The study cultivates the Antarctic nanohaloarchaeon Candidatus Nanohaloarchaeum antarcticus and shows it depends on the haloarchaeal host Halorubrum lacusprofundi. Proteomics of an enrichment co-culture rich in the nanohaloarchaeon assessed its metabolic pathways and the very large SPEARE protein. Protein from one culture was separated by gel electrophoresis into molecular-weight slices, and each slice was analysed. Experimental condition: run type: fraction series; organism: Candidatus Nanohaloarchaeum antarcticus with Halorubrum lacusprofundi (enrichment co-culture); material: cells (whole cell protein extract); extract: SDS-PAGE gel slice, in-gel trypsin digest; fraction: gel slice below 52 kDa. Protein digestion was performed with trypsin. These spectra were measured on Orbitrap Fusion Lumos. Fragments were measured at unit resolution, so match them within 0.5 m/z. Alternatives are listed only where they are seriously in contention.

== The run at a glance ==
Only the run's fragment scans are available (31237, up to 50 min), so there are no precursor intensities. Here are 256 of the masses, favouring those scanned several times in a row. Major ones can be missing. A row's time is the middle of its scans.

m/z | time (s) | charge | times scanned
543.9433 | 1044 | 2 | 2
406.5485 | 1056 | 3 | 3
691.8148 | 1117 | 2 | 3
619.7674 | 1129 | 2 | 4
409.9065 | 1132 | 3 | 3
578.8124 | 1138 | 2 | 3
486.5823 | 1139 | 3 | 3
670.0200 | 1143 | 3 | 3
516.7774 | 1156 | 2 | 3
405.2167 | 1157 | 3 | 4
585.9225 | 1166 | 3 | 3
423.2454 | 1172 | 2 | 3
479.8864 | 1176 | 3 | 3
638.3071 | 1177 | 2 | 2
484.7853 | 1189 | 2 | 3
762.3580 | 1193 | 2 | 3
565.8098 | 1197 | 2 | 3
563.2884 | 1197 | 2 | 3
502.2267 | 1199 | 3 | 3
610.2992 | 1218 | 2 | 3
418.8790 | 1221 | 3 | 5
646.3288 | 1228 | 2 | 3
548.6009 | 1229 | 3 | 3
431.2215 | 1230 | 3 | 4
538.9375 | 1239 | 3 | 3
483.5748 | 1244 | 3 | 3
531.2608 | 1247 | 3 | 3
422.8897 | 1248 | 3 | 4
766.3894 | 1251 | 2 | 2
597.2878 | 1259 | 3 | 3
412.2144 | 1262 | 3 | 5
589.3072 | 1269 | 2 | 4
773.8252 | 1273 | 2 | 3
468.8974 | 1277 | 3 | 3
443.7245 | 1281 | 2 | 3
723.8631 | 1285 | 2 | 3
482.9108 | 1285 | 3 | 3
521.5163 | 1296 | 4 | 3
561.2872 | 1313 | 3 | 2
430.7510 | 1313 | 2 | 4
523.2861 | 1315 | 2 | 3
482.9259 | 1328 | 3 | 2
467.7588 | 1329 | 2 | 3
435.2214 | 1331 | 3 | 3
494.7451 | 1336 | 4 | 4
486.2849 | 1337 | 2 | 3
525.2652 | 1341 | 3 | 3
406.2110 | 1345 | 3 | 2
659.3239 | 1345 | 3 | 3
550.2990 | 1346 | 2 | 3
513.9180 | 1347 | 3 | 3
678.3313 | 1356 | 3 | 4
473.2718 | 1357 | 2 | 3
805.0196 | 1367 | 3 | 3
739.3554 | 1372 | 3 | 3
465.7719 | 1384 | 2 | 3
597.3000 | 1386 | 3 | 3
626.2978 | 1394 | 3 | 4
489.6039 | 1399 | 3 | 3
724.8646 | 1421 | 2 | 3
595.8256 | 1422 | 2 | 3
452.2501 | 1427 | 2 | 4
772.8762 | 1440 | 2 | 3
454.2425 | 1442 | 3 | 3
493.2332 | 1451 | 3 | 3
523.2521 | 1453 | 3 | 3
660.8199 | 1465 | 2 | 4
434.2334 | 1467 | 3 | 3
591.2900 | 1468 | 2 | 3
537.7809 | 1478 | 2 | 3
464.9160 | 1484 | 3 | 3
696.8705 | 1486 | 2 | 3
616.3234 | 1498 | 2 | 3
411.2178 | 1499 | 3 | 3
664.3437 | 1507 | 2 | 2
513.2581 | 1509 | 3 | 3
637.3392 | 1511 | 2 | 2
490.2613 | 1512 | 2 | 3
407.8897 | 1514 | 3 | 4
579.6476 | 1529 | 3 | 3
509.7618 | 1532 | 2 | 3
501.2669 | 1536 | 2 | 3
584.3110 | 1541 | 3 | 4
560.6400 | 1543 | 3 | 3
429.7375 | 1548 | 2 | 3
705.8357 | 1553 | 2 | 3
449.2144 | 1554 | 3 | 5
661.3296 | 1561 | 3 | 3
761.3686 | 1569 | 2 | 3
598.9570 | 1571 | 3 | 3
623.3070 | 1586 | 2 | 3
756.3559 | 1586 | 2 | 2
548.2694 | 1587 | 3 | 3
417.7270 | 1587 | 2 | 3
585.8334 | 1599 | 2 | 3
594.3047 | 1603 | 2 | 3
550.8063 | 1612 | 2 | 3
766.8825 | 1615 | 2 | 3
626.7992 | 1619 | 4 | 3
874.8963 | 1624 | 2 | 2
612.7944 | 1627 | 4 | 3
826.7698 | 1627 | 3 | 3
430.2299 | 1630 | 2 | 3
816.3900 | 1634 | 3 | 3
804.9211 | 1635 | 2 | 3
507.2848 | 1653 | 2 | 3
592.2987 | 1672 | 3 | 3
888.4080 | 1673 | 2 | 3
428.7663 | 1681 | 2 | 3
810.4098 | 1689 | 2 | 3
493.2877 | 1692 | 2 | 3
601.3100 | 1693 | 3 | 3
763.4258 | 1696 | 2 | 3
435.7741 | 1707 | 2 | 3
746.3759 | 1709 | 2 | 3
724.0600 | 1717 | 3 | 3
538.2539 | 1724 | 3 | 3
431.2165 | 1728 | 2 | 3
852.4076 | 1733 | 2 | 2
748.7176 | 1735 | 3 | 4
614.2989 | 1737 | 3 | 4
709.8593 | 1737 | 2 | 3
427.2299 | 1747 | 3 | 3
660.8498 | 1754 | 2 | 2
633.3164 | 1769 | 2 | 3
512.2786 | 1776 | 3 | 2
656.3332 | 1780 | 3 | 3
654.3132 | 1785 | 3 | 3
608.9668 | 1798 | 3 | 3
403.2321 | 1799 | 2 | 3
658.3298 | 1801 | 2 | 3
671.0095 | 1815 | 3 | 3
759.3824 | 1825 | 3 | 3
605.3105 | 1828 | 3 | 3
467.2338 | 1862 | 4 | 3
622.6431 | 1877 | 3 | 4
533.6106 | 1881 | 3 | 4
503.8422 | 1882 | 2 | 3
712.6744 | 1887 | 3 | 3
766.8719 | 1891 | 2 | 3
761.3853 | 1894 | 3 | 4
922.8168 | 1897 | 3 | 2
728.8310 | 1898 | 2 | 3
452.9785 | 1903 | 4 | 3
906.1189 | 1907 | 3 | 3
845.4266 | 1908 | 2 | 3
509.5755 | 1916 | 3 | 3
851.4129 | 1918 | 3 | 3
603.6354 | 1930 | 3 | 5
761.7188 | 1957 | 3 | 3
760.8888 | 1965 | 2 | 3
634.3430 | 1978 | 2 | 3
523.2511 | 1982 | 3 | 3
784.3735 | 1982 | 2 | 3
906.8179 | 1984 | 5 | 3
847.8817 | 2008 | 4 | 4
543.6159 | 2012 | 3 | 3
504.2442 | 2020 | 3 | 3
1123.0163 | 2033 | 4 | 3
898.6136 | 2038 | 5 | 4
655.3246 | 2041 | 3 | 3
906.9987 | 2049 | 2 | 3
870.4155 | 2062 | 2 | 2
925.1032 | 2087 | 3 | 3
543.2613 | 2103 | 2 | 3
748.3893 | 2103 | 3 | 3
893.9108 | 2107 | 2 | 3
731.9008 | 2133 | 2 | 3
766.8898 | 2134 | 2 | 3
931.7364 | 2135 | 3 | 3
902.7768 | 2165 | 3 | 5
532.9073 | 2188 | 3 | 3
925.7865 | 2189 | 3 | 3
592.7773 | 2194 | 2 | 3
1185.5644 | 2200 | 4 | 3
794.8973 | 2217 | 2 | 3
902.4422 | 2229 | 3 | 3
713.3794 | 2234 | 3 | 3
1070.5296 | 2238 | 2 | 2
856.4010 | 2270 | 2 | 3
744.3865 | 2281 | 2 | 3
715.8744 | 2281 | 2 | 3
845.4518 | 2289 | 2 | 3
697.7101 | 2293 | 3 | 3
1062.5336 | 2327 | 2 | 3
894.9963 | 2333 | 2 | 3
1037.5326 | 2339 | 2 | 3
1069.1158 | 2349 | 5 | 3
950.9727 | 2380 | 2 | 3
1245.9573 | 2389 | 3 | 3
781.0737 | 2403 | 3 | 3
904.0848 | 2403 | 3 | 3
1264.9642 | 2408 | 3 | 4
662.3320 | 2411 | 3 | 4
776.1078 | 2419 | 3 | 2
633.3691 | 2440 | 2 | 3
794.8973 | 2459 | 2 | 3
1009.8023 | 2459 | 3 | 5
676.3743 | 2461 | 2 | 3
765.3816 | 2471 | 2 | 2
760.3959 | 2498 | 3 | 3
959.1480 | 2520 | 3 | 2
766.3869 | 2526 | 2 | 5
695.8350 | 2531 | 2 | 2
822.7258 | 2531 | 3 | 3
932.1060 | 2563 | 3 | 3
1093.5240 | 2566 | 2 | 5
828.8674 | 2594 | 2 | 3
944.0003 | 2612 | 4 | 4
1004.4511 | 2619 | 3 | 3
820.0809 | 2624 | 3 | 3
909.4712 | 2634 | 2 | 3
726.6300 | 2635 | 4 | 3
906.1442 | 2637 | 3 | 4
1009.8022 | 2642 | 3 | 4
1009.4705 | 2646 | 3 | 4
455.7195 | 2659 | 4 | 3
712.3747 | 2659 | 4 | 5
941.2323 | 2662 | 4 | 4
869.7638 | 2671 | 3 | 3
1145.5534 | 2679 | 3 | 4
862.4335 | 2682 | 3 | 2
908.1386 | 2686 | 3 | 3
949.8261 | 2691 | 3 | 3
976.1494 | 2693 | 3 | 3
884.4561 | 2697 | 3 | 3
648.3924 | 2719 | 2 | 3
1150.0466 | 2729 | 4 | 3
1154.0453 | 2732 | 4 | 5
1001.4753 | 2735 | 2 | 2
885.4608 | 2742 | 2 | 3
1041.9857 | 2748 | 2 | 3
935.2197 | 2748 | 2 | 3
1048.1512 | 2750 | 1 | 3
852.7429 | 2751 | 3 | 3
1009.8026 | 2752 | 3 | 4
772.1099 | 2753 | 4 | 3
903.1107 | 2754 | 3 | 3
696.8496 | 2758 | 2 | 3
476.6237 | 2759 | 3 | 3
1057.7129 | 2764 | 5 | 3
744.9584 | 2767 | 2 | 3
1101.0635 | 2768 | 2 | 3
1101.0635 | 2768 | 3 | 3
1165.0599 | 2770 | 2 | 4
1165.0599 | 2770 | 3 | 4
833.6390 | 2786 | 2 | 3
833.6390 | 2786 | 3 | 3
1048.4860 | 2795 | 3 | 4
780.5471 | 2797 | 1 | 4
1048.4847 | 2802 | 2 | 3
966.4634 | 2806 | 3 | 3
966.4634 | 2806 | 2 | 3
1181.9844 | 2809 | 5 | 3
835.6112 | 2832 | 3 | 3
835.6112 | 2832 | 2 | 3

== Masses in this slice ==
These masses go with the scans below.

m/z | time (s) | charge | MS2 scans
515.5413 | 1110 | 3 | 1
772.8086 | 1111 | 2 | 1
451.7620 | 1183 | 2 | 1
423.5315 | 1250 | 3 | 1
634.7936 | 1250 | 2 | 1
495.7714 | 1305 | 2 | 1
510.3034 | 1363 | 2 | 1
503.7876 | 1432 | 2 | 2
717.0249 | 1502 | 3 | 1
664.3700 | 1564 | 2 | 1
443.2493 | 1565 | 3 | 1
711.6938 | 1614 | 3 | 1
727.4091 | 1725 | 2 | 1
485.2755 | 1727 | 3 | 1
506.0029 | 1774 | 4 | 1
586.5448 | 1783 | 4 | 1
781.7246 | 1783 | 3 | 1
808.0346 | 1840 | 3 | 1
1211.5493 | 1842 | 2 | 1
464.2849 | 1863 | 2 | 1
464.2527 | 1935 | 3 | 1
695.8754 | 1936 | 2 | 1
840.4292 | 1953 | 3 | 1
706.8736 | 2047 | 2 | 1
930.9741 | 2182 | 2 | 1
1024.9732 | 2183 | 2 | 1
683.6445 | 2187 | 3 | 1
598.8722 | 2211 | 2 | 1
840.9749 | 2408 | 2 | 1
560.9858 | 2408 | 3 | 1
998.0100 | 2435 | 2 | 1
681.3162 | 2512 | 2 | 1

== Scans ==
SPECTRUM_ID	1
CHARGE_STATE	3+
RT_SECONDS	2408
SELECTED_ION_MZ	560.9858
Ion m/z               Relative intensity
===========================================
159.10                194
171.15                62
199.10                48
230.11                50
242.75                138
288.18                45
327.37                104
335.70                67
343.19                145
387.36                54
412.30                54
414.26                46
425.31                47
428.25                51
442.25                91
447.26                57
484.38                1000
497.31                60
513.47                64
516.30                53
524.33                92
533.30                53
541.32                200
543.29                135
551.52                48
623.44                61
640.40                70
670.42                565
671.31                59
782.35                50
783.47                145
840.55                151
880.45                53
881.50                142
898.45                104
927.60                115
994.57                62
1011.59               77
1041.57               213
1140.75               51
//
Putative peptide: VVDNLVNSGLWPVLR (0.99)
Assigned peaks: 484.38 y4 | 670.42 y5 | 1041.57 y9 | 541.32 b5 | 159.10 imm. W | 840.55 y7 | 783.47 y6 | 881.50 b9-NH3 | 242.75 y4^2 | 927.60 y8 | 898.45 b9 | 524.33 b5-NH3 | 1011.59 b10 | 640.40 b6 | 335.70 y5^2 | 171.15 a2 | 994.57 b10-NH3 | 623.44 b6-NH3 | 497.31 b10-H2O^2 | 671.31 y5 iso1 | 387.36 y3 | 880.45 b9-H2O | 1140.75 y10 | 428.25 b4 | 199.10 b2 | 288.18 y2

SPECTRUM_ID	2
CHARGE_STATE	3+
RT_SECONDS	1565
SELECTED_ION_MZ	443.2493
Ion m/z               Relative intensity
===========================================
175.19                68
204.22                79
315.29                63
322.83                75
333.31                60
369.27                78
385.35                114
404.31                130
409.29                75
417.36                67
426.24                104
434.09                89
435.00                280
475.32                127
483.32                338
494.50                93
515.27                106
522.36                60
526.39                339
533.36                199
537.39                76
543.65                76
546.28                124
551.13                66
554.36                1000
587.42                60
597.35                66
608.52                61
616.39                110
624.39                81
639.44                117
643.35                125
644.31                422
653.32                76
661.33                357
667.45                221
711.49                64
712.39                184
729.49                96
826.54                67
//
Putative peptide: RIVNALQEAEGK (0.99)
Assigned peaks: 554.36 b5 | 644.31 y6-NH3 | 661.33 y6 | 526.39 a5 | 483.32 b4 | 667.45 b6 | 533.36 y5 | 404.31 y4 | 643.35 y6-H2O | 515.27 y5-H2O | 204.22 y2 | 369.27 b3 | 537.39 b5-NH3 | 333.31 y3

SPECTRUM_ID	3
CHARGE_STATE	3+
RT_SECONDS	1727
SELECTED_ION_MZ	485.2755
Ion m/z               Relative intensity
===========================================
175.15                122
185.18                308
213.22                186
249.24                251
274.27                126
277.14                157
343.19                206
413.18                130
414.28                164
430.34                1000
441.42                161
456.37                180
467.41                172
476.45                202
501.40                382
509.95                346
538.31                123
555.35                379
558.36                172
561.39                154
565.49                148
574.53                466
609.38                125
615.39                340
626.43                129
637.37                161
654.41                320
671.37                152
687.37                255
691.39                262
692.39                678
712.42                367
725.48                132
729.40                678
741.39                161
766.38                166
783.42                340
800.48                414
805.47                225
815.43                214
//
Putative peptide: VIVENVANNAGVVR (0.99)
Assigned peaks: 430.34 y4 | 729.40 y7 | 800.48 y8 | 501.40 y5 | 555.35 b5 | 615.39 y6 | 654.41 b6 | 185.18 a2 | 213.22 b2 | 441.42 b4 or y9-H2O^2 | 637.37 b6-NH3 | 725.48 b7 | 626.43 a6 | 274.27 y2 | 538.31 b5-NH3 | 175.15 y1

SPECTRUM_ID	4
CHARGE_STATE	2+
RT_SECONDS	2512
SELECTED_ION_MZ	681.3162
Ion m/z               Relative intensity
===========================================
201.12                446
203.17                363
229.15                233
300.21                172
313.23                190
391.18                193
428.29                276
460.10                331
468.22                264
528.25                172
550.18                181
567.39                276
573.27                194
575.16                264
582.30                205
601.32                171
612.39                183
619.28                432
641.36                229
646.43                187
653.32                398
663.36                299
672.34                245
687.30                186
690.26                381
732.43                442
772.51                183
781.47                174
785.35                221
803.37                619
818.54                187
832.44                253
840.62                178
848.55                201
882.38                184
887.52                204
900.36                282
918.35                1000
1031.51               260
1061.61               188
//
Putative peptide: DLDDC[Carbamidomethyl]LADLQAL (0.99)
Assigned peaks: 918.35 b8 | 803.37 b7 | 201.12 a2 | 732.43 b6 | 619.28 b5 | 203.17 y2 | 900.36 b8-H2O | 1031.51 b9 | 672.34 p-H2O^2 | 229.15 b2 | 785.35 b7-H2O | 313.23 y3-H2O | 612.39 y6-H2O | 601.32 b5-H2O

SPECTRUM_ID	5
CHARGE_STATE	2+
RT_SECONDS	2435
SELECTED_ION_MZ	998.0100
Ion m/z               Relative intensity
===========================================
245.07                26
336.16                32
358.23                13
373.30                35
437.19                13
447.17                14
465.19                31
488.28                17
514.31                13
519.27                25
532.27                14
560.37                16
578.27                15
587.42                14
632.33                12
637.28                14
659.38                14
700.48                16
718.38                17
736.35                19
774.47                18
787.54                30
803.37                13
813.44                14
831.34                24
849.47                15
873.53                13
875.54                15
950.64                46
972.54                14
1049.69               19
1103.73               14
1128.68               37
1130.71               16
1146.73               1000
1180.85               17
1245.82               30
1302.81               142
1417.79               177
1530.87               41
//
Putative peptide: GYDEIDGVPVYSLVDVVR (0.99)
Assigned peaks: 1146.73 y10 | 1417.79 y13 | 1302.81 y12 | 950.64 y8 | 1530.87 y14 | 1128.68 y10-H2O | 373.30 y3 | 336.16 b3 | 465.19 b4 | 1245.82 y11 | 787.54 y7 | 831.34 b8-H2O | 700.48 y6 | 578.27 b5 | 447.17 b4-H2O | 587.42 y5

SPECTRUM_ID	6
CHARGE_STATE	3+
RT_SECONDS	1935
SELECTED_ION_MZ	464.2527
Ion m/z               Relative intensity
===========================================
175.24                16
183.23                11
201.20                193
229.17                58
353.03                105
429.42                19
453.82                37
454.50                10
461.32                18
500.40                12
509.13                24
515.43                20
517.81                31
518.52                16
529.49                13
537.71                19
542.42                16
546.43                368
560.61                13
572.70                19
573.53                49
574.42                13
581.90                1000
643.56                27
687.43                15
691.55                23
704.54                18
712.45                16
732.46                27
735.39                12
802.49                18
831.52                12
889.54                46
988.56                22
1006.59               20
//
Putative peptide: DLAGQSDLLFRR (0.99)
Assigned peaks: 581.90 y10^2 | 546.43 y9^2 | 201.20 a2 | 353.03 y5^2 | 229.17 b2 | 889.54 y7-NH3 | 453.82 y7^2 | 517.81 y8^2

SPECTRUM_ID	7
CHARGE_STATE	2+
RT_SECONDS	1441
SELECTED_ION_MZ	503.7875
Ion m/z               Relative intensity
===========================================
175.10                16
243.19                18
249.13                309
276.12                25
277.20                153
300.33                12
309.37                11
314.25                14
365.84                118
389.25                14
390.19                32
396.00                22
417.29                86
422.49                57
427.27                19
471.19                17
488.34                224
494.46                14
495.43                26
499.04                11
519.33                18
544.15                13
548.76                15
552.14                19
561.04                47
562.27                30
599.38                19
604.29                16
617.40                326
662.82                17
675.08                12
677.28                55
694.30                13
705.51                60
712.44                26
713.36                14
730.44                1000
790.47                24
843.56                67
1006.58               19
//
Putative peptide: YILEAGGKR (0.99)
Assigned peaks: 730.44 y7 | 617.40 y6 | 249.13 a2 | 488.34 y5 | 277.20 b2 | 365.84 y7^2 | 417.29 y4 | 843.56 y8 | 422.49 y8^2 | 390.19 b3 | 712.44 y7-H2O | 519.33 b4

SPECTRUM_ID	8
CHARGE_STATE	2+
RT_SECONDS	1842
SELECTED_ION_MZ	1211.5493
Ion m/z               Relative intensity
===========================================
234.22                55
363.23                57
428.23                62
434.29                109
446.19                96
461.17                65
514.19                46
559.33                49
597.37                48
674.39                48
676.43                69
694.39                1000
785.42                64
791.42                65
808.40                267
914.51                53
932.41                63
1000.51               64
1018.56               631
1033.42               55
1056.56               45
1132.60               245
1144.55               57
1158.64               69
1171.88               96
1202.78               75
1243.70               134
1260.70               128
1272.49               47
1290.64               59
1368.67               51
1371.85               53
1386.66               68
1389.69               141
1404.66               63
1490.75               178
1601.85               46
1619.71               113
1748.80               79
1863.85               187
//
Putative peptide: AASTDIDEETEQNPLNPYAESK (0.99)
Assigned peaks: 694.39 y6 | 1018.56 y9 | 808.40 y7 | 1132.60 y10 | 1863.85 y16 | 1490.75 y13 | 1389.69 y12 | 1243.70 y11-NH3 | 1260.70 y11 | 1619.71 y14 | 434.29 y4 | 446.19 b5 | 1748.80 y15 | 1202.78 p-H2O^2 | 676.43 y6-H2O | 1386.66 b13-H2O | 791.42 y7-NH3 | 785.42 b8-H2O | 1000.51 y9-H2O | 932.41 b9 | 1404.66 b13 | 428.23 b5-H2O | 1290.64 b12 | 1144.55 b11-H2O | 363.23 y3 | 234.22 y2 | 1033.42 b10 | 914.51 b9-H2O | 559.33 b6 | 674.39 b7 | 597.37 y5 | 1272.49 b12-H2O | 1601.85 y14-H2O

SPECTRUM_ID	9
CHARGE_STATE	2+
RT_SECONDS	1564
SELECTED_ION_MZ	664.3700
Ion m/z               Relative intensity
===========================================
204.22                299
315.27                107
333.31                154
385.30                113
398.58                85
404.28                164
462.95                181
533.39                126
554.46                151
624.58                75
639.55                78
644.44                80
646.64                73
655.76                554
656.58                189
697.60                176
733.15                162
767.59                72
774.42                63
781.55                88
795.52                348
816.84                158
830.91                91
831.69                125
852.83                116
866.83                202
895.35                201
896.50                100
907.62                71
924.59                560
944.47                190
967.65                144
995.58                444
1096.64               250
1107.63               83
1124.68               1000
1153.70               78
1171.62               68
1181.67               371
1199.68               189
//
Same neutral mass as scan 2, in a different charge state and at about the same time. Shared peaks include scan 2's b5, y2, y3, y4 and y5.
Putative peptide: RIVNALQEAEGK (0.99)
Assigned peaks: 1124.68 b10 | 924.59 b8 | 655.76 p-H2O^2 | 995.58 b9 | 1181.67 b11 | 795.52 b7 | 204.22 y2 | 1096.64 a10 | 462.95 b8^2 | 404.28 y4 | 333.31 y3 | 554.46 b5 | 967.65 a9 | 533.39 y5 | 315.27 y3-H2O | 398.58 b7^2 | 1107.63 b10-NH3 | 644.44 y6-NH3 | 639.55 a6 | 767.59 a7 | 907.62 b8-NH3 | 1171.62 y11 | 774.42 y7

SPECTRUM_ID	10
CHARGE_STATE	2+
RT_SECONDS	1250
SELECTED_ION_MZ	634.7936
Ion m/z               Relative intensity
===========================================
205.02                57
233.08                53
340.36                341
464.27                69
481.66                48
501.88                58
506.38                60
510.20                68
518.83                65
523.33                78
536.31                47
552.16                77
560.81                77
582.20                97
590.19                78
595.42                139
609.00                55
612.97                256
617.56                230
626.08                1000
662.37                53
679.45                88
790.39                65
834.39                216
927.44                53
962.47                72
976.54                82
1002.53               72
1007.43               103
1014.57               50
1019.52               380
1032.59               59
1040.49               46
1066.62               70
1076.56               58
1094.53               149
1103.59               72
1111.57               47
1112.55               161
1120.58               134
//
Putative peptide: MTGQGDRFNSR (0.99)
Assigned peaks: 626.08 p-H2O^2 | 1019.52 y9-NH3 | 340.36 y5^2 | 834.39 y7-NH3 | 1094.53 b10 | 1120.58 y10-NH3 | 1007.43 b9 | 679.45 y5 | 523.33 y4 | 590.19 b6 | 962.47 y8-NH3 | 1066.62 a10 | 518.83 y9^2 | 506.38 y4-NH3 | 1076.56 b10-H2O | 205.02 a2 | 233.08 b2 | 662.37 y5-NH3

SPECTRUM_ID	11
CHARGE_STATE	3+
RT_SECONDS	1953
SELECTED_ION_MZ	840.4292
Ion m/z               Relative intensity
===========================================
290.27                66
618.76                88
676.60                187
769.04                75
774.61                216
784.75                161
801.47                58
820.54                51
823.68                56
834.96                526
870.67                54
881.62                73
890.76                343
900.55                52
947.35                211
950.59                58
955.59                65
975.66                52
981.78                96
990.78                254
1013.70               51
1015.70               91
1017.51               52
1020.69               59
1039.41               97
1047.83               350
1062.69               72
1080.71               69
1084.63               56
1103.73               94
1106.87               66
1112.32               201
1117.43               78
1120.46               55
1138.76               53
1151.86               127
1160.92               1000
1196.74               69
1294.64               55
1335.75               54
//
Putative peptide: no confident match

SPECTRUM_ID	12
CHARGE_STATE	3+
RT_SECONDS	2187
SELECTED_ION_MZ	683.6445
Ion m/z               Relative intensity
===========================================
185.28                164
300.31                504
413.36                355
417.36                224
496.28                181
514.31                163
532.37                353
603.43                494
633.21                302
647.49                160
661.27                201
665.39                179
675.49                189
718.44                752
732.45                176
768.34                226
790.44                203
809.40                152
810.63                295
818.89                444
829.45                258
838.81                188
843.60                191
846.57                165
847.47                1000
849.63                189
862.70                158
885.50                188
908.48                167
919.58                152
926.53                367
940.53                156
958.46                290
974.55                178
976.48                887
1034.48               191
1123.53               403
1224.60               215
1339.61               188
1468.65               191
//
Putative peptide: ALDLPAEDTFEEDADELR (0.90)
Assigned peaks: 847.47 y7 | 976.48 y8 | 718.44 y6 | 300.31 b3 | 603.43 y5 | 818.89 y14^2 | 1123.53 y9 | 926.53 b9 | 413.36 b4 | 532.37 y4 | 958.46 y8-H2O | 829.45 y7-H2O | 417.36 y3 | 1224.60 y10 | 1468.65 y12 | 1339.61 y11 | 908.48 b9-H2O | 185.28 b2 | 514.31 y4-H2O

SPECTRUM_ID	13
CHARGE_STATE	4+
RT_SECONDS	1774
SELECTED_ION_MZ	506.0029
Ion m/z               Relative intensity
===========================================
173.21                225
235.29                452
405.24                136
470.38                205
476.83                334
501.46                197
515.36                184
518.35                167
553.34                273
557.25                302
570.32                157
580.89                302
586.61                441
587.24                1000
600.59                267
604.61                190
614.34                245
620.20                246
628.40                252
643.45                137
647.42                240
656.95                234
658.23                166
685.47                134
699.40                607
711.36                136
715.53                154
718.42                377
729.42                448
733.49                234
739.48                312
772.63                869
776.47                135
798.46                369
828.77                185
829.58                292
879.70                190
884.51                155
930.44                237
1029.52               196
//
Putative peptide: YVTLDEREWVTASHGTR picked at isotope +1 (0.99)
Assigned peaks: 772.63 y13^2 | 235.29 a2 | 729.42 y7 | 557.25 y5 | 553.34 y14^3 | 628.40 y6 | 470.38 y4 | 501.46 p-H2O^4 | 879.70 y15^2 | 828.77 y14^2 or y8 | 515.36 y13^3 | 711.36 y7-H2O

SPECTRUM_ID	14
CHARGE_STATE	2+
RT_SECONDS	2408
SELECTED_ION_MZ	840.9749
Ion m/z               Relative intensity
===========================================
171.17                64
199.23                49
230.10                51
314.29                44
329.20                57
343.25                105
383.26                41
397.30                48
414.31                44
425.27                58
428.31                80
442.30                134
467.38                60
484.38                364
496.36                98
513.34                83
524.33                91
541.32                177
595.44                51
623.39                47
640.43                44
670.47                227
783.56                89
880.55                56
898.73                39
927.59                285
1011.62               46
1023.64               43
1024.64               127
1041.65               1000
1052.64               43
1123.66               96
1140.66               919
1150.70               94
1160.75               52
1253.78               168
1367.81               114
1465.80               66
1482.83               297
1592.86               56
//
The same neutral mass as scan 1, at another charge and at about the same time. Recurring here: scan 1's b6, b10, y4, y5, y6, y8, y9 and y10.
Putative peptide: VVDNLVNSGLWPVLR (0.99)
Assigned peaks: 1041.65 y9 | 1140.66 y10 | 484.38 y4 | 1482.83 y13 | 927.59 y8 | 670.47 y5 | 541.32 b5 | 1253.78 y11 | 1024.64 y9-NH3 | 1367.81 y12 | 1123.66 y10-NH3 | 524.33 b5-NH3 | 783.56 y6 | 513.34 a5 | 428.31 b4 | 1465.80 y13-NH3 | 171.17 a2 | 467.38 y4-NH3 | 880.55 b9-H2O | 199.23 b2 | 623.39 b6-NH3 | 1011.62 b10 | 314.29 b3 | 640.43 b6 | 1023.64 y9-H2O

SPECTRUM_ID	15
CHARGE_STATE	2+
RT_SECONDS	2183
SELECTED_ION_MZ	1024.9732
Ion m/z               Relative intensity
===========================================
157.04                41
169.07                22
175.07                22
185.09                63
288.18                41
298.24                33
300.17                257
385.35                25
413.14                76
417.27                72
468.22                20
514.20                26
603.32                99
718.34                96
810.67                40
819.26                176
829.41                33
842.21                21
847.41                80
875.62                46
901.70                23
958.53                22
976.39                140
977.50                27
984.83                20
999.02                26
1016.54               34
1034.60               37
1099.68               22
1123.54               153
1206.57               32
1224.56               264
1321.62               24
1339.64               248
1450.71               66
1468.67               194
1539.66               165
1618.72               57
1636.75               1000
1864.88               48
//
The same neutral mass as scan 12, at another charge and at about the same time. Recurring here: that scan's y6, y7, y8, y9, y10, y11, y12 and y14^2.
Putative peptide: ALDLPAEDTFEEDADELR (0.99)
Assigned peaks: 1636.75 y14 | 1224.56 y10 | 300.17 b3 | 1339.64 y11 | 1468.67 y12 | 819.26 y14^2 | 1539.66 y13 | 1123.54 y9 | 976.39 y8 | 603.32 y5 | 718.34 y6 | 847.41 y7 | 413.14 b4 | 417.27 y3 | 1450.71 y12-H2O | 185.09 b2 | 1618.72 y14-H2O | 1864.88 y16 | 875.62 y15^2 | 288.18 y2 | 829.41 y7-H2O | 1206.57 y10-H2O | 977.50 y8 iso1 | 514.20 y4-H2O | 385.35 a4 | 1321.62 y11-H2O | 958.53 y8-H2O | 175.07 y1

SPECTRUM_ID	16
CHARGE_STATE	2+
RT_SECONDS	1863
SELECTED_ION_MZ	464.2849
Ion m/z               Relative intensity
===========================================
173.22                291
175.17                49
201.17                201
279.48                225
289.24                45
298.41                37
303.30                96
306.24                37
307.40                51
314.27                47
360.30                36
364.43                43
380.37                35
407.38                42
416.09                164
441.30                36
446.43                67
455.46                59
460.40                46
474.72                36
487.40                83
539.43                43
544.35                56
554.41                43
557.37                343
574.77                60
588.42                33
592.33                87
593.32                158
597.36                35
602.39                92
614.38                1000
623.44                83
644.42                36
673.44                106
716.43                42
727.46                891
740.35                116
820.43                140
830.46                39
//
Putative peptide: SLLGPTALR (0.95)
Assigned peaks: 614.38 y6 | 727.46 y7 | 557.37 y5 | 173.22 a2 | 279.48 y5^2 | 201.17 b2 | 455.46 p-H2O^2 | 175.17 y1 | 314.27 b3 | 460.40 y4 | 364.43 y7^2 | 539.43 y5-H2O | 597.36 y6-NH3

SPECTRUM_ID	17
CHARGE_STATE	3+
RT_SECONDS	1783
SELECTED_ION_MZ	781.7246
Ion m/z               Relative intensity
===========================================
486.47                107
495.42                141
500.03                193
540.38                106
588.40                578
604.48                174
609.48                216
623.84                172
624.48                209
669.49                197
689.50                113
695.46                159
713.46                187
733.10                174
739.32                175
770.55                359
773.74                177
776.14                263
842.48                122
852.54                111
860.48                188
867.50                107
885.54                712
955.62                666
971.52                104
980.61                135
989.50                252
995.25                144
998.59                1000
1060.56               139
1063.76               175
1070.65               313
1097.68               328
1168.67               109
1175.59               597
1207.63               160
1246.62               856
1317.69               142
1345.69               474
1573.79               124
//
Putative peptide: EGQRLEFEADAVLDTGKEHAK (0.99)
Assigned peaks: 998.59 y9 | 1246.62 b11 | 885.54 y8 | 1175.59 b10 | 588.40 b10^2 | 1345.69 b12 | 770.55 y7 | 1097.68 y10 | 776.14 p-H2O^3 | 989.50 b8 | 669.49 y6 | 500.03 y9^2 | 860.48 b7 | 713.46 b6 | 1063.76 b19^2 | 623.84 b11^2 | 695.46 b6-H2O | 995.25 b18^2 | 495.42 b8^2 or y14^3 | 1060.56 b9 | 980.61 y9-H2O | 1573.79 b14 | 842.48 b7-H2O | 1168.67 y11 | 867.50 y8-H2O | 540.38 y10-H2O^2 | 971.52 b8-H2O

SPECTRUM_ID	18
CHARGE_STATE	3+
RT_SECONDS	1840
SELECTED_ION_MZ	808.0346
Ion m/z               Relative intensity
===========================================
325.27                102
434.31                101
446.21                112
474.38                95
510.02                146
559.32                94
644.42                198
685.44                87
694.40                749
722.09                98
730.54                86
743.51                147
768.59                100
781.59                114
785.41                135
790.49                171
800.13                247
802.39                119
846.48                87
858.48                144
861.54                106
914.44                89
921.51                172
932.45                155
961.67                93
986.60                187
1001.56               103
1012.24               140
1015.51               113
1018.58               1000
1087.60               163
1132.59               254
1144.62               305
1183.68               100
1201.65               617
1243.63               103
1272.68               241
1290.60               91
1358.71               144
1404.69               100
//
Same neutral mass as scan 8, at another charge and at about the same time. The peaks in common include scan 8's b5, b6, b12, b13, y4, y6, y9 and y10.
Putative peptide: AASTDIDEETEQNPLNPYAESK (0.90)
Assigned peaks: 1018.58 y9 | 694.40 y6 | 1132.59 y10 | 921.51 y8 | 790.49 y7-H2O | 932.45 b9 or y16^2 | 510.02 y9^2 | 785.41 b8-H2O | 802.39 p-H2O^3 | 1015.51 b10-H2O | 446.21 b5 | 1243.63 y11-NH3 | 1001.56 y9-NH3 | 434.31 y4 | 1404.69 b13 | 559.32 b6 | 1290.60 b12 | 914.44 b9-H2O

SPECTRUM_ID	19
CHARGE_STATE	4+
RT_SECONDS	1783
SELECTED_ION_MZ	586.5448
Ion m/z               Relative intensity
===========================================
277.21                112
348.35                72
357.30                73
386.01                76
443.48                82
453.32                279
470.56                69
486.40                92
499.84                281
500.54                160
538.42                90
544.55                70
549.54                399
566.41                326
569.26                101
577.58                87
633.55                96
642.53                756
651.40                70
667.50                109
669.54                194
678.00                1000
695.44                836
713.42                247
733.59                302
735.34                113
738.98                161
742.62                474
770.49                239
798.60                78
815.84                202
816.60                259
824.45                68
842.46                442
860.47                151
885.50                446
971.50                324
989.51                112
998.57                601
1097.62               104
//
Same neutral mass as scan 17, in a different charge state and at about the same time. Recurring here: that scan's b6, b7, b8, y7, y8, y9, y9^2 and y10.
Putative peptide: EGQRLEFEADAVLDTGKEHAK (0.99)
Assigned peaks: 678.00 y13^2 | 695.44 b6-H2O | 642.53 y12^2 | 998.57 y9 | 742.62 y14^2 | 885.50 y8 | 842.46 b7-H2O | 549.54 y10^2 | 566.41 b5-H2O | 971.50 b8-H2O | 499.84 y9^2 | 453.32 b4-H2O | 713.42 b6 | 770.49 y7 | 815.84 y15^2 | 669.54 y6 or y13-NH3^2 | 738.98 y20^3 | 860.47 b7 | 989.51 b8 | 1097.62 y10 | 633.55 y12-H2O^2 | 443.48 y8^2 | 386.01 y7^2 | 357.30 b6^2 | 544.55 y15^3 | 651.40 y6-H2O

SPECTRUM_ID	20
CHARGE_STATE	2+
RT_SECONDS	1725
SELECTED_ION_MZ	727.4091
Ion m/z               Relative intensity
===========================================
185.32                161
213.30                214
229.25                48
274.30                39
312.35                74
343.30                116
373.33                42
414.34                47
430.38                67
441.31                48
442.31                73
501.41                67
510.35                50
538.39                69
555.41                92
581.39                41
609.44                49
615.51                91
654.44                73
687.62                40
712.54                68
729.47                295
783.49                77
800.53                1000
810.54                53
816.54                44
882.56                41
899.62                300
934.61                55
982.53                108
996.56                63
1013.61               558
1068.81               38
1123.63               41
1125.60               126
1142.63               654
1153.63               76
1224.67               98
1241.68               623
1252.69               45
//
Same neutral mass as scan 3, at another charge and at about the same time. The peaks in common include scan 3's b5, b6, y2, y4, y5, y6, y7 and y8.
Putative peptide: VIVENVANNAGVVR (0.99)
Assigned peaks: 800.53 y8 | 1142.63 y11 | 1241.68 y12 | 1013.61 y10 | 899.62 y9 | 729.47 y7 | 213.30 b2 | 185.32 a2 | 1125.60 y11-NH3 | 1224.67 y12-NH3 | 555.41 b5 | 615.51 y6 | 783.49 y8-NH3 | 312.35 b3 | 654.44 b6 | 538.39 b5-NH3 | 712.54 y7-NH3 | 501.41 y5 | 430.38 y4 | 441.31 b4 | 373.33 y3 | 882.56 y9-NH3 | 274.30 y2

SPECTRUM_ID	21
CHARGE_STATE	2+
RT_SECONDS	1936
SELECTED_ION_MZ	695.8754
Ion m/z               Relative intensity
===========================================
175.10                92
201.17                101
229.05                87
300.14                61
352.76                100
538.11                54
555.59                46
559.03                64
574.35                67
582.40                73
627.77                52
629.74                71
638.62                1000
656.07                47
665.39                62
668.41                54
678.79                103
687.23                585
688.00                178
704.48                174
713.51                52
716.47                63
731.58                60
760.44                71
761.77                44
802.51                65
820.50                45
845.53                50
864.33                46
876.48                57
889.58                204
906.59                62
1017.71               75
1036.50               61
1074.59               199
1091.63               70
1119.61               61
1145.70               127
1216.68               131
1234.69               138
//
Putative peptide: DLAGQSDLLFRR (0.99)
Assigned peaks: 638.62 y11^2 | 889.58 y7-NH3 | 1074.59 y9-NH3 | 704.48 y5 | 1216.68 b11 | 1145.70 y10-NH3 | 201.17 a2 | 175.10 y1 | 229.05 b2 | 1017.71 y8-NH3 | 1091.63 y9 | 574.35 y4-NH3 | 802.51 y6-NH3 | 906.59 y7 | 300.14 b3

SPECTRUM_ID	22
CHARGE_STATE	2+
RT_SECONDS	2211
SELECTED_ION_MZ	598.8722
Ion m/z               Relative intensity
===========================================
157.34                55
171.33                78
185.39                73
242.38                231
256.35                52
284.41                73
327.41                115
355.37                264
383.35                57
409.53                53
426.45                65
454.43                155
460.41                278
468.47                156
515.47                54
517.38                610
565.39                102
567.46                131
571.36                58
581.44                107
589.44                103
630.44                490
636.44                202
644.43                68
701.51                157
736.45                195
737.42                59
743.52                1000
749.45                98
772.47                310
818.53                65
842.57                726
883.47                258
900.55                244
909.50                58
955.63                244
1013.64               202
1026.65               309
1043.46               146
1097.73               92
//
Putative peptide: VAALVLLGGVER (0.99)
Assigned peaks: 743.52 y7 | 842.57 y8 | 517.38 y5 | 630.44 y6 | 1026.65 y10 | 460.41 y4 | 355.37 b4 | 955.63 y9 | 242.38 b3 | 454.43 b5 | 567.46 b6 | 327.41 a4 | 1097.73 y11 | 171.33 b2 | 426.45 a5 | 157.34 y1-H2O

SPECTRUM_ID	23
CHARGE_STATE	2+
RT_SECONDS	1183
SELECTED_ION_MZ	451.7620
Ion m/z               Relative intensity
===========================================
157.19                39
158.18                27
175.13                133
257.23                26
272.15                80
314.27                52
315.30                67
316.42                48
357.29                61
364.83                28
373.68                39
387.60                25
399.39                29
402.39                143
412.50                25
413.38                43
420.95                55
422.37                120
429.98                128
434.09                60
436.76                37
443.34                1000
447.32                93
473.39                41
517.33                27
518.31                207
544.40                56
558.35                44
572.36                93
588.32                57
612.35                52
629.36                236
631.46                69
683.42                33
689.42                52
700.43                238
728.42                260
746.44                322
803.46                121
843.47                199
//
Putative peptide: RGTASVGVR (0.99)
Assigned peaks: 746.44 y8 | 728.42 b8 | 700.43 a8 | 629.36 b7 | 175.13 y1 | 572.36 b6 | 588.32 y6 | 544.40 a6 | 314.27 y3-NH3 | 689.42 y7 | 612.35 b7-NH3 | 473.39 b5 | 157.19 y1-H2O | 373.68 y8^2 | 517.33 y5 | 257.23 y2-NH3

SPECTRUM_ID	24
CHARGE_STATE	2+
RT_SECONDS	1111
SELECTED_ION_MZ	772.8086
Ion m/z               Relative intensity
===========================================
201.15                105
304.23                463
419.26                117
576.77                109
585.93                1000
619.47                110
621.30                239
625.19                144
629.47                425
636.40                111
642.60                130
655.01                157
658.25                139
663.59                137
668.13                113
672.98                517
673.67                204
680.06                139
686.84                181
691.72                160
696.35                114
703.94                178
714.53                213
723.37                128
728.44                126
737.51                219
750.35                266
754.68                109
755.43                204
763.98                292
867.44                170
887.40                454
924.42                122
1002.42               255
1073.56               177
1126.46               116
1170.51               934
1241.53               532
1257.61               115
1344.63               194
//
Putative peptide: AESSPADHESDDER (0.99)
Assigned peaks: 585.93 y10^2 | 1170.51 y10 | 1241.53 b12 | 672.98 y12^2 | 304.23 y2 | 887.40 y7 | 629.47 y11^2 | 763.98 p-H2O^2 | 750.35 y6 | 1002.42 y8 | 621.30 y5 | 737.51 y13^2 | 1344.63 y12 | 1073.56 y9 | 658.25 b7 | 728.44 y13-H2O^2 | 924.42 b9 | 419.26 y3 | 1126.46 b11 | 1257.61 y11 | 576.77 y10-H2O^2 | 201.15 b2

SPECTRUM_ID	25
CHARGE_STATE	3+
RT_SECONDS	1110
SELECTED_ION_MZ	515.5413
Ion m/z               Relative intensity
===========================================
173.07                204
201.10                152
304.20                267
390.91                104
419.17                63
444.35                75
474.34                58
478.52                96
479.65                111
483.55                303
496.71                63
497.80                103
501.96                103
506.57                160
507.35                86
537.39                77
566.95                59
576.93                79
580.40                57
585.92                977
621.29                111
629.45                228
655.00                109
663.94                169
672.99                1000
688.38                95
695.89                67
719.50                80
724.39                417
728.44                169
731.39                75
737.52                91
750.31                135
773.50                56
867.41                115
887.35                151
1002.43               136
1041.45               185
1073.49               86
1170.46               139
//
Same neutral mass as scan 24, in a different charge state and at about the same time. Recurring here: that scan's y7, y8, y9, y10, y10^2, y11^2, y12^2 and y13^2.
Putative peptide: AESSPADHESDDER (0.99)
Assigned peaks: 672.99 y12^2 | 585.92 y10^2 | 304.20 y2 | 629.45 y11^2 | 173.07 a2 | 663.94 y12-H2O^2 | 728.44 y13-H2O^2 | 506.57 b10^2 | 201.10 b2 | 887.35 y7 | 1170.46 y10 | 1002.43 y8 | 750.31 y6 | 621.29 y5 | 390.91 y10^3 | 501.96 y8^2 | 737.52 y13^2 | 1073.49 y9 | 576.93 y10-H2O^2 | 537.39 y9^2 | 444.35 y7^2 | 419.17 y3

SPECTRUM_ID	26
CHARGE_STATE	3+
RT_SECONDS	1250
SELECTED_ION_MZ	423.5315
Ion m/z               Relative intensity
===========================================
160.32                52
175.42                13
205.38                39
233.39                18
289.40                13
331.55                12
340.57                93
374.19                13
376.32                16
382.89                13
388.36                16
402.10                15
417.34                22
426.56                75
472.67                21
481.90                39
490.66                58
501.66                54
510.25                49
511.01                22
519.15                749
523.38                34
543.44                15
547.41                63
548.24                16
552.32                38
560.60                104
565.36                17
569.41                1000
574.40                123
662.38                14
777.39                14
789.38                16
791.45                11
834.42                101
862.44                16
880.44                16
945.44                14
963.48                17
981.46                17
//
Putative peptide: MTGQGDRFNSR (0.99)
Assigned peaks: 569.41 y10^2 | 519.15 y9^2 | 560.60 y10-H2O^2 or y10-NH3^2 | 834.42 y7-NH3 | 426.56 y7^2 | 490.66 y8^2 | 523.38 y4 | 417.34 y7-H2O^2

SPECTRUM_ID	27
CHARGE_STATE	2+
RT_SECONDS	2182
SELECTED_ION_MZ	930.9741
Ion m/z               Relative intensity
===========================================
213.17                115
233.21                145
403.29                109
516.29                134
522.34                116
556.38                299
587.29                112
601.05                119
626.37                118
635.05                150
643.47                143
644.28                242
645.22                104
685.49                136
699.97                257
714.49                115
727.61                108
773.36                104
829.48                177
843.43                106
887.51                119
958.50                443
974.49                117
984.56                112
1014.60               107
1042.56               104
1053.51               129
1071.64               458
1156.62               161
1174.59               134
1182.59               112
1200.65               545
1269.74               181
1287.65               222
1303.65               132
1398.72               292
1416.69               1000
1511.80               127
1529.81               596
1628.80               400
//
Putative peptide: GKEAGLSADEIESELVIT (0.99)
Assigned peaks: 1416.69 b14 | 1529.81 b15 | 1200.65 b12 | 1071.64 b11 | 958.50 b10 | 1628.80 b16 | 556.38 b6 | 1398.72 b14-H2O | 1287.65 b13 | 1269.74 b13-H2O | 829.48 b9 | 233.21 y2 | 643.47 b7 or y6-H2O | 1053.51 b11-H2O | 1511.80 b15-H2O | 626.37 b7-NH3 | 714.49 b8 | 1182.59 b12-H2O | 1014.60 y9-H2O

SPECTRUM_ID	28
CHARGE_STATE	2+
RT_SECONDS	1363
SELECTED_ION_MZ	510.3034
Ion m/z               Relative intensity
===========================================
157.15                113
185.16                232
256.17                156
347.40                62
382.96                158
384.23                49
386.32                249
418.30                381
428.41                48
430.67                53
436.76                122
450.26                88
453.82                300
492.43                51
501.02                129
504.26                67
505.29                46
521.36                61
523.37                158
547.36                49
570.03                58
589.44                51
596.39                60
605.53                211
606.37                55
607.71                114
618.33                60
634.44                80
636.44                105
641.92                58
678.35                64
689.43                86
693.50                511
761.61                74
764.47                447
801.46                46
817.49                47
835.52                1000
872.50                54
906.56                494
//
Putative peptide: IAAAGLHPAAK (0.99)
Assigned peaks: 835.52 y9 | 693.50 y7 | 906.56 y10 | 764.47 y8 | 418.30 y9^2 | 453.82 y10^2 | 386.32 y4 | 185.16 b2 | 523.37 y5 | 382.96 y8^2 | 256.17 b3 | 157.15 a2 | 636.44 y6 | 634.44 b7 | 347.40 y7^2 | 618.33 y6-H2O | 384.23 b5 | 817.49 y9-H2O

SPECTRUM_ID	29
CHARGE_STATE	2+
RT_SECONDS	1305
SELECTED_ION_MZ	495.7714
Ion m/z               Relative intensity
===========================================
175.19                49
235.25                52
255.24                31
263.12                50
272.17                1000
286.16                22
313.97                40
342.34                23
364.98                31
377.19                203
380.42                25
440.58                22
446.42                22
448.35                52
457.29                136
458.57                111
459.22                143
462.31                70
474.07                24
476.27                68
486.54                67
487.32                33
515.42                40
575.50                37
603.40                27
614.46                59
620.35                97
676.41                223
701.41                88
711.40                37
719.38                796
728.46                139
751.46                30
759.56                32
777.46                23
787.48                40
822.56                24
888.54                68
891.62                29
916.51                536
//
Putative peptide: VYNVKDPR (0.99)
Assigned peaks: 272.17 y2 | 719.38 b6 | 377.19 b3 | 459.22 b4-NH3 | 728.46 y6 | 701.41 b6-H2O | 476.27 b4 | 614.46 y5 | 235.25 a2 | 448.35 a4 | 263.12 b2 | 175.19 y1 | 515.42 y4 | 711.40 y6-NH3 | 255.24 y2-NH3 | 891.62 y7 | 446.42 y7^2

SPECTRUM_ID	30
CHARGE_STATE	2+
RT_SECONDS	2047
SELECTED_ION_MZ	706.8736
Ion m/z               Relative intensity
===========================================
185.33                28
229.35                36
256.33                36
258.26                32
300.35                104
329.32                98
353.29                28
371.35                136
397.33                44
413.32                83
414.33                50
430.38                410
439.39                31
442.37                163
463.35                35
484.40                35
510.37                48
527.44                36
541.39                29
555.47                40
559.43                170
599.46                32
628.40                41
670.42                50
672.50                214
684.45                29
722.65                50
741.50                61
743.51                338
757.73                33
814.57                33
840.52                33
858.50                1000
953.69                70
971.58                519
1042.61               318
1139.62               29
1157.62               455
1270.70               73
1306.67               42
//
Putative peptide: AALDAIDALEPGTR (0.99)
Assigned peaks: 858.50 y8 | 971.58 y9 | 1157.62 y11 | 430.38 y4 | 743.51 y7 | 1042.61 y10 | 672.50 y6 | 559.43 y5 | 442.37 b5 | 371.35 b4 | 413.32 y4-NH3 | 1270.70 y12 | 953.69 y9-H2O | 741.50 b8 | 670.42 b7 | 555.47 b6 | 256.33 b3 | 527.44 a6 | 840.52 y8-H2O | 258.26 y2-H2O | 541.39 y5-H2O | 1139.62 y11-H2O | 353.29 b4-H2O

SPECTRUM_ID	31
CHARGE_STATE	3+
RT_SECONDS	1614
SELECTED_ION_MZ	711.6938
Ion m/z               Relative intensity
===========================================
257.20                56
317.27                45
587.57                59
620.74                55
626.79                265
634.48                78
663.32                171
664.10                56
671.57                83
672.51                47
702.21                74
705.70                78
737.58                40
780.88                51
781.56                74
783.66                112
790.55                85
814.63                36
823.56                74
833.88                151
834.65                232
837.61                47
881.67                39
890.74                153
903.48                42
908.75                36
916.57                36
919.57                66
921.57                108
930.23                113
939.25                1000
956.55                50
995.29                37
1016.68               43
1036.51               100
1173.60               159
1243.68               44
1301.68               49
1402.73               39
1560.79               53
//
Putative peptide: AGQPLTYTKHDMGVSTEIGK (0.99)
Assigned peaks: 939.25 y17^2 | 626.79 y17^3 | 1173.60 y11 | 890.74 y16^2 | 833.88 y15^2 | 930.23 y17-H2O^2 | 783.66 y14^2 | 921.57 y9 | 1036.51 y10 | 790.55 y8 | 634.48 y6 | 702.21 y13^2 | 587.57 y11^2 | 257.20 b3 | 956.55 b18-H2O^2 | 1301.68 y12 | 317.27 y3 | 903.48 y9-H2O | 881.67 y16-H2O^2 | 1402.73 y13

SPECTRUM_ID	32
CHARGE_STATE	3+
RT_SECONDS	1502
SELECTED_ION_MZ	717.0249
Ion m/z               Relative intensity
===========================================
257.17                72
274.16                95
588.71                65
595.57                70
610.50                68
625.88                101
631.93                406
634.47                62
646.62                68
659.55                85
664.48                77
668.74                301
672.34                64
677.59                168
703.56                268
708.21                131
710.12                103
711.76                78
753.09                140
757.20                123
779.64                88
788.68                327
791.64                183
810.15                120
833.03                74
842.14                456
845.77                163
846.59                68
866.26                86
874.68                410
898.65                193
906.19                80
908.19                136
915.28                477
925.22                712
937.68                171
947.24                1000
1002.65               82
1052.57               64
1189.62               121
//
Compared with scan 31, this peptide measures about 15.99 Da heavier. The peaks in common include scan 31's b3 and y6. Shifted by that mass, divided by the ion's charge: scan 31's y9 to 937.68, y10 to 1052.57, y11 to 1189.62, y11^2 to 595.57, y13^2 to 710.12.
Putative peptide: AGQPLTYTKHDM[Oxidation]GVSTEIGK (0.99)
Assigned peaks: 947.24 y17^2 | 842.14 y15^2 | 631.93 y17^3 | 898.65 y16^2 | 791.64 y14^2 | 937.68 y9 | 908.19 b17-H2O^2 | 1189.62 y11 | 710.12 y13^2 | 274.16 y5^2 | 659.55 y12^2 | 833.03 y15-H2O^2 | 257.17 b3 | 595.57 y11^2 | 1052.57 y10 | 634.47 y6

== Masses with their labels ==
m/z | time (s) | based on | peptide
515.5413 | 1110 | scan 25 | AESSPADHESDDER
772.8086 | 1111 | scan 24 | AESSPADHESDDER
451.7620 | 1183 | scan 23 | RGTASVGVR
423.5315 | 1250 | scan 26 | MTGQGDRFNSR
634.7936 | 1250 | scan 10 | MTGQGDRFNSR
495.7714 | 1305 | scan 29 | VYNVKDPR
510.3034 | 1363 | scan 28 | IAAAGLHPAAK
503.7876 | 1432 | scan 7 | YILEAGGKR
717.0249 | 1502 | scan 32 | AGQPLTYTKHDM[Oxidation]GVSTEIGK
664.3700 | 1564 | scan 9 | RIVNALQEAEGK
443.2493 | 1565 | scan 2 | RIVNALQEAEGK
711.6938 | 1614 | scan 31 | AGQPLTYTKHDMGVSTEIGK
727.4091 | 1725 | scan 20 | VIVENVANNAGVVR
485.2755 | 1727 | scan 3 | VIVENVANNAGVVR
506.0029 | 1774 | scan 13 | YVTLDEREWVTASHGTR picked at isotope +1
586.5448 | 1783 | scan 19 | EGQRLEFEADAVLDTGKEHAK
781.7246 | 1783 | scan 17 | EGQRLEFEADAVLDTGKEHAK
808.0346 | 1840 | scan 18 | AASTDIDEETEQNPLNPYAESK
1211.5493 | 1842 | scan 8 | AASTDIDEETEQNPLNPYAESK
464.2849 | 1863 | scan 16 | SLLGPTALR
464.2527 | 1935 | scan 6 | DLAGQSDLLFRR
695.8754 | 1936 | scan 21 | DLAGQSDLLFRR
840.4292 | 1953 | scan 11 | not assigned
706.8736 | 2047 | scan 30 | AALDAIDALEPGTR
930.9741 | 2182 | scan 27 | GKEAGLSADEIESELVIT
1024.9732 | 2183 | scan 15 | ALDLPAEDTFEEDADELR
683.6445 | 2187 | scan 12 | ALDLPAEDTFEEDADELR
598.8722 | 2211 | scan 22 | VAALVLLGGVER
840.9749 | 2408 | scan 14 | VVDNLVNSGLWPVLR
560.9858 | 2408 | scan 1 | VVDNLVNSGLWPVLR
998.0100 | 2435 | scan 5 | GYDEIDGVPVYSLVDVVR
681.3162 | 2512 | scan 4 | DLDDC[Carbamidomethyl]LADLQAL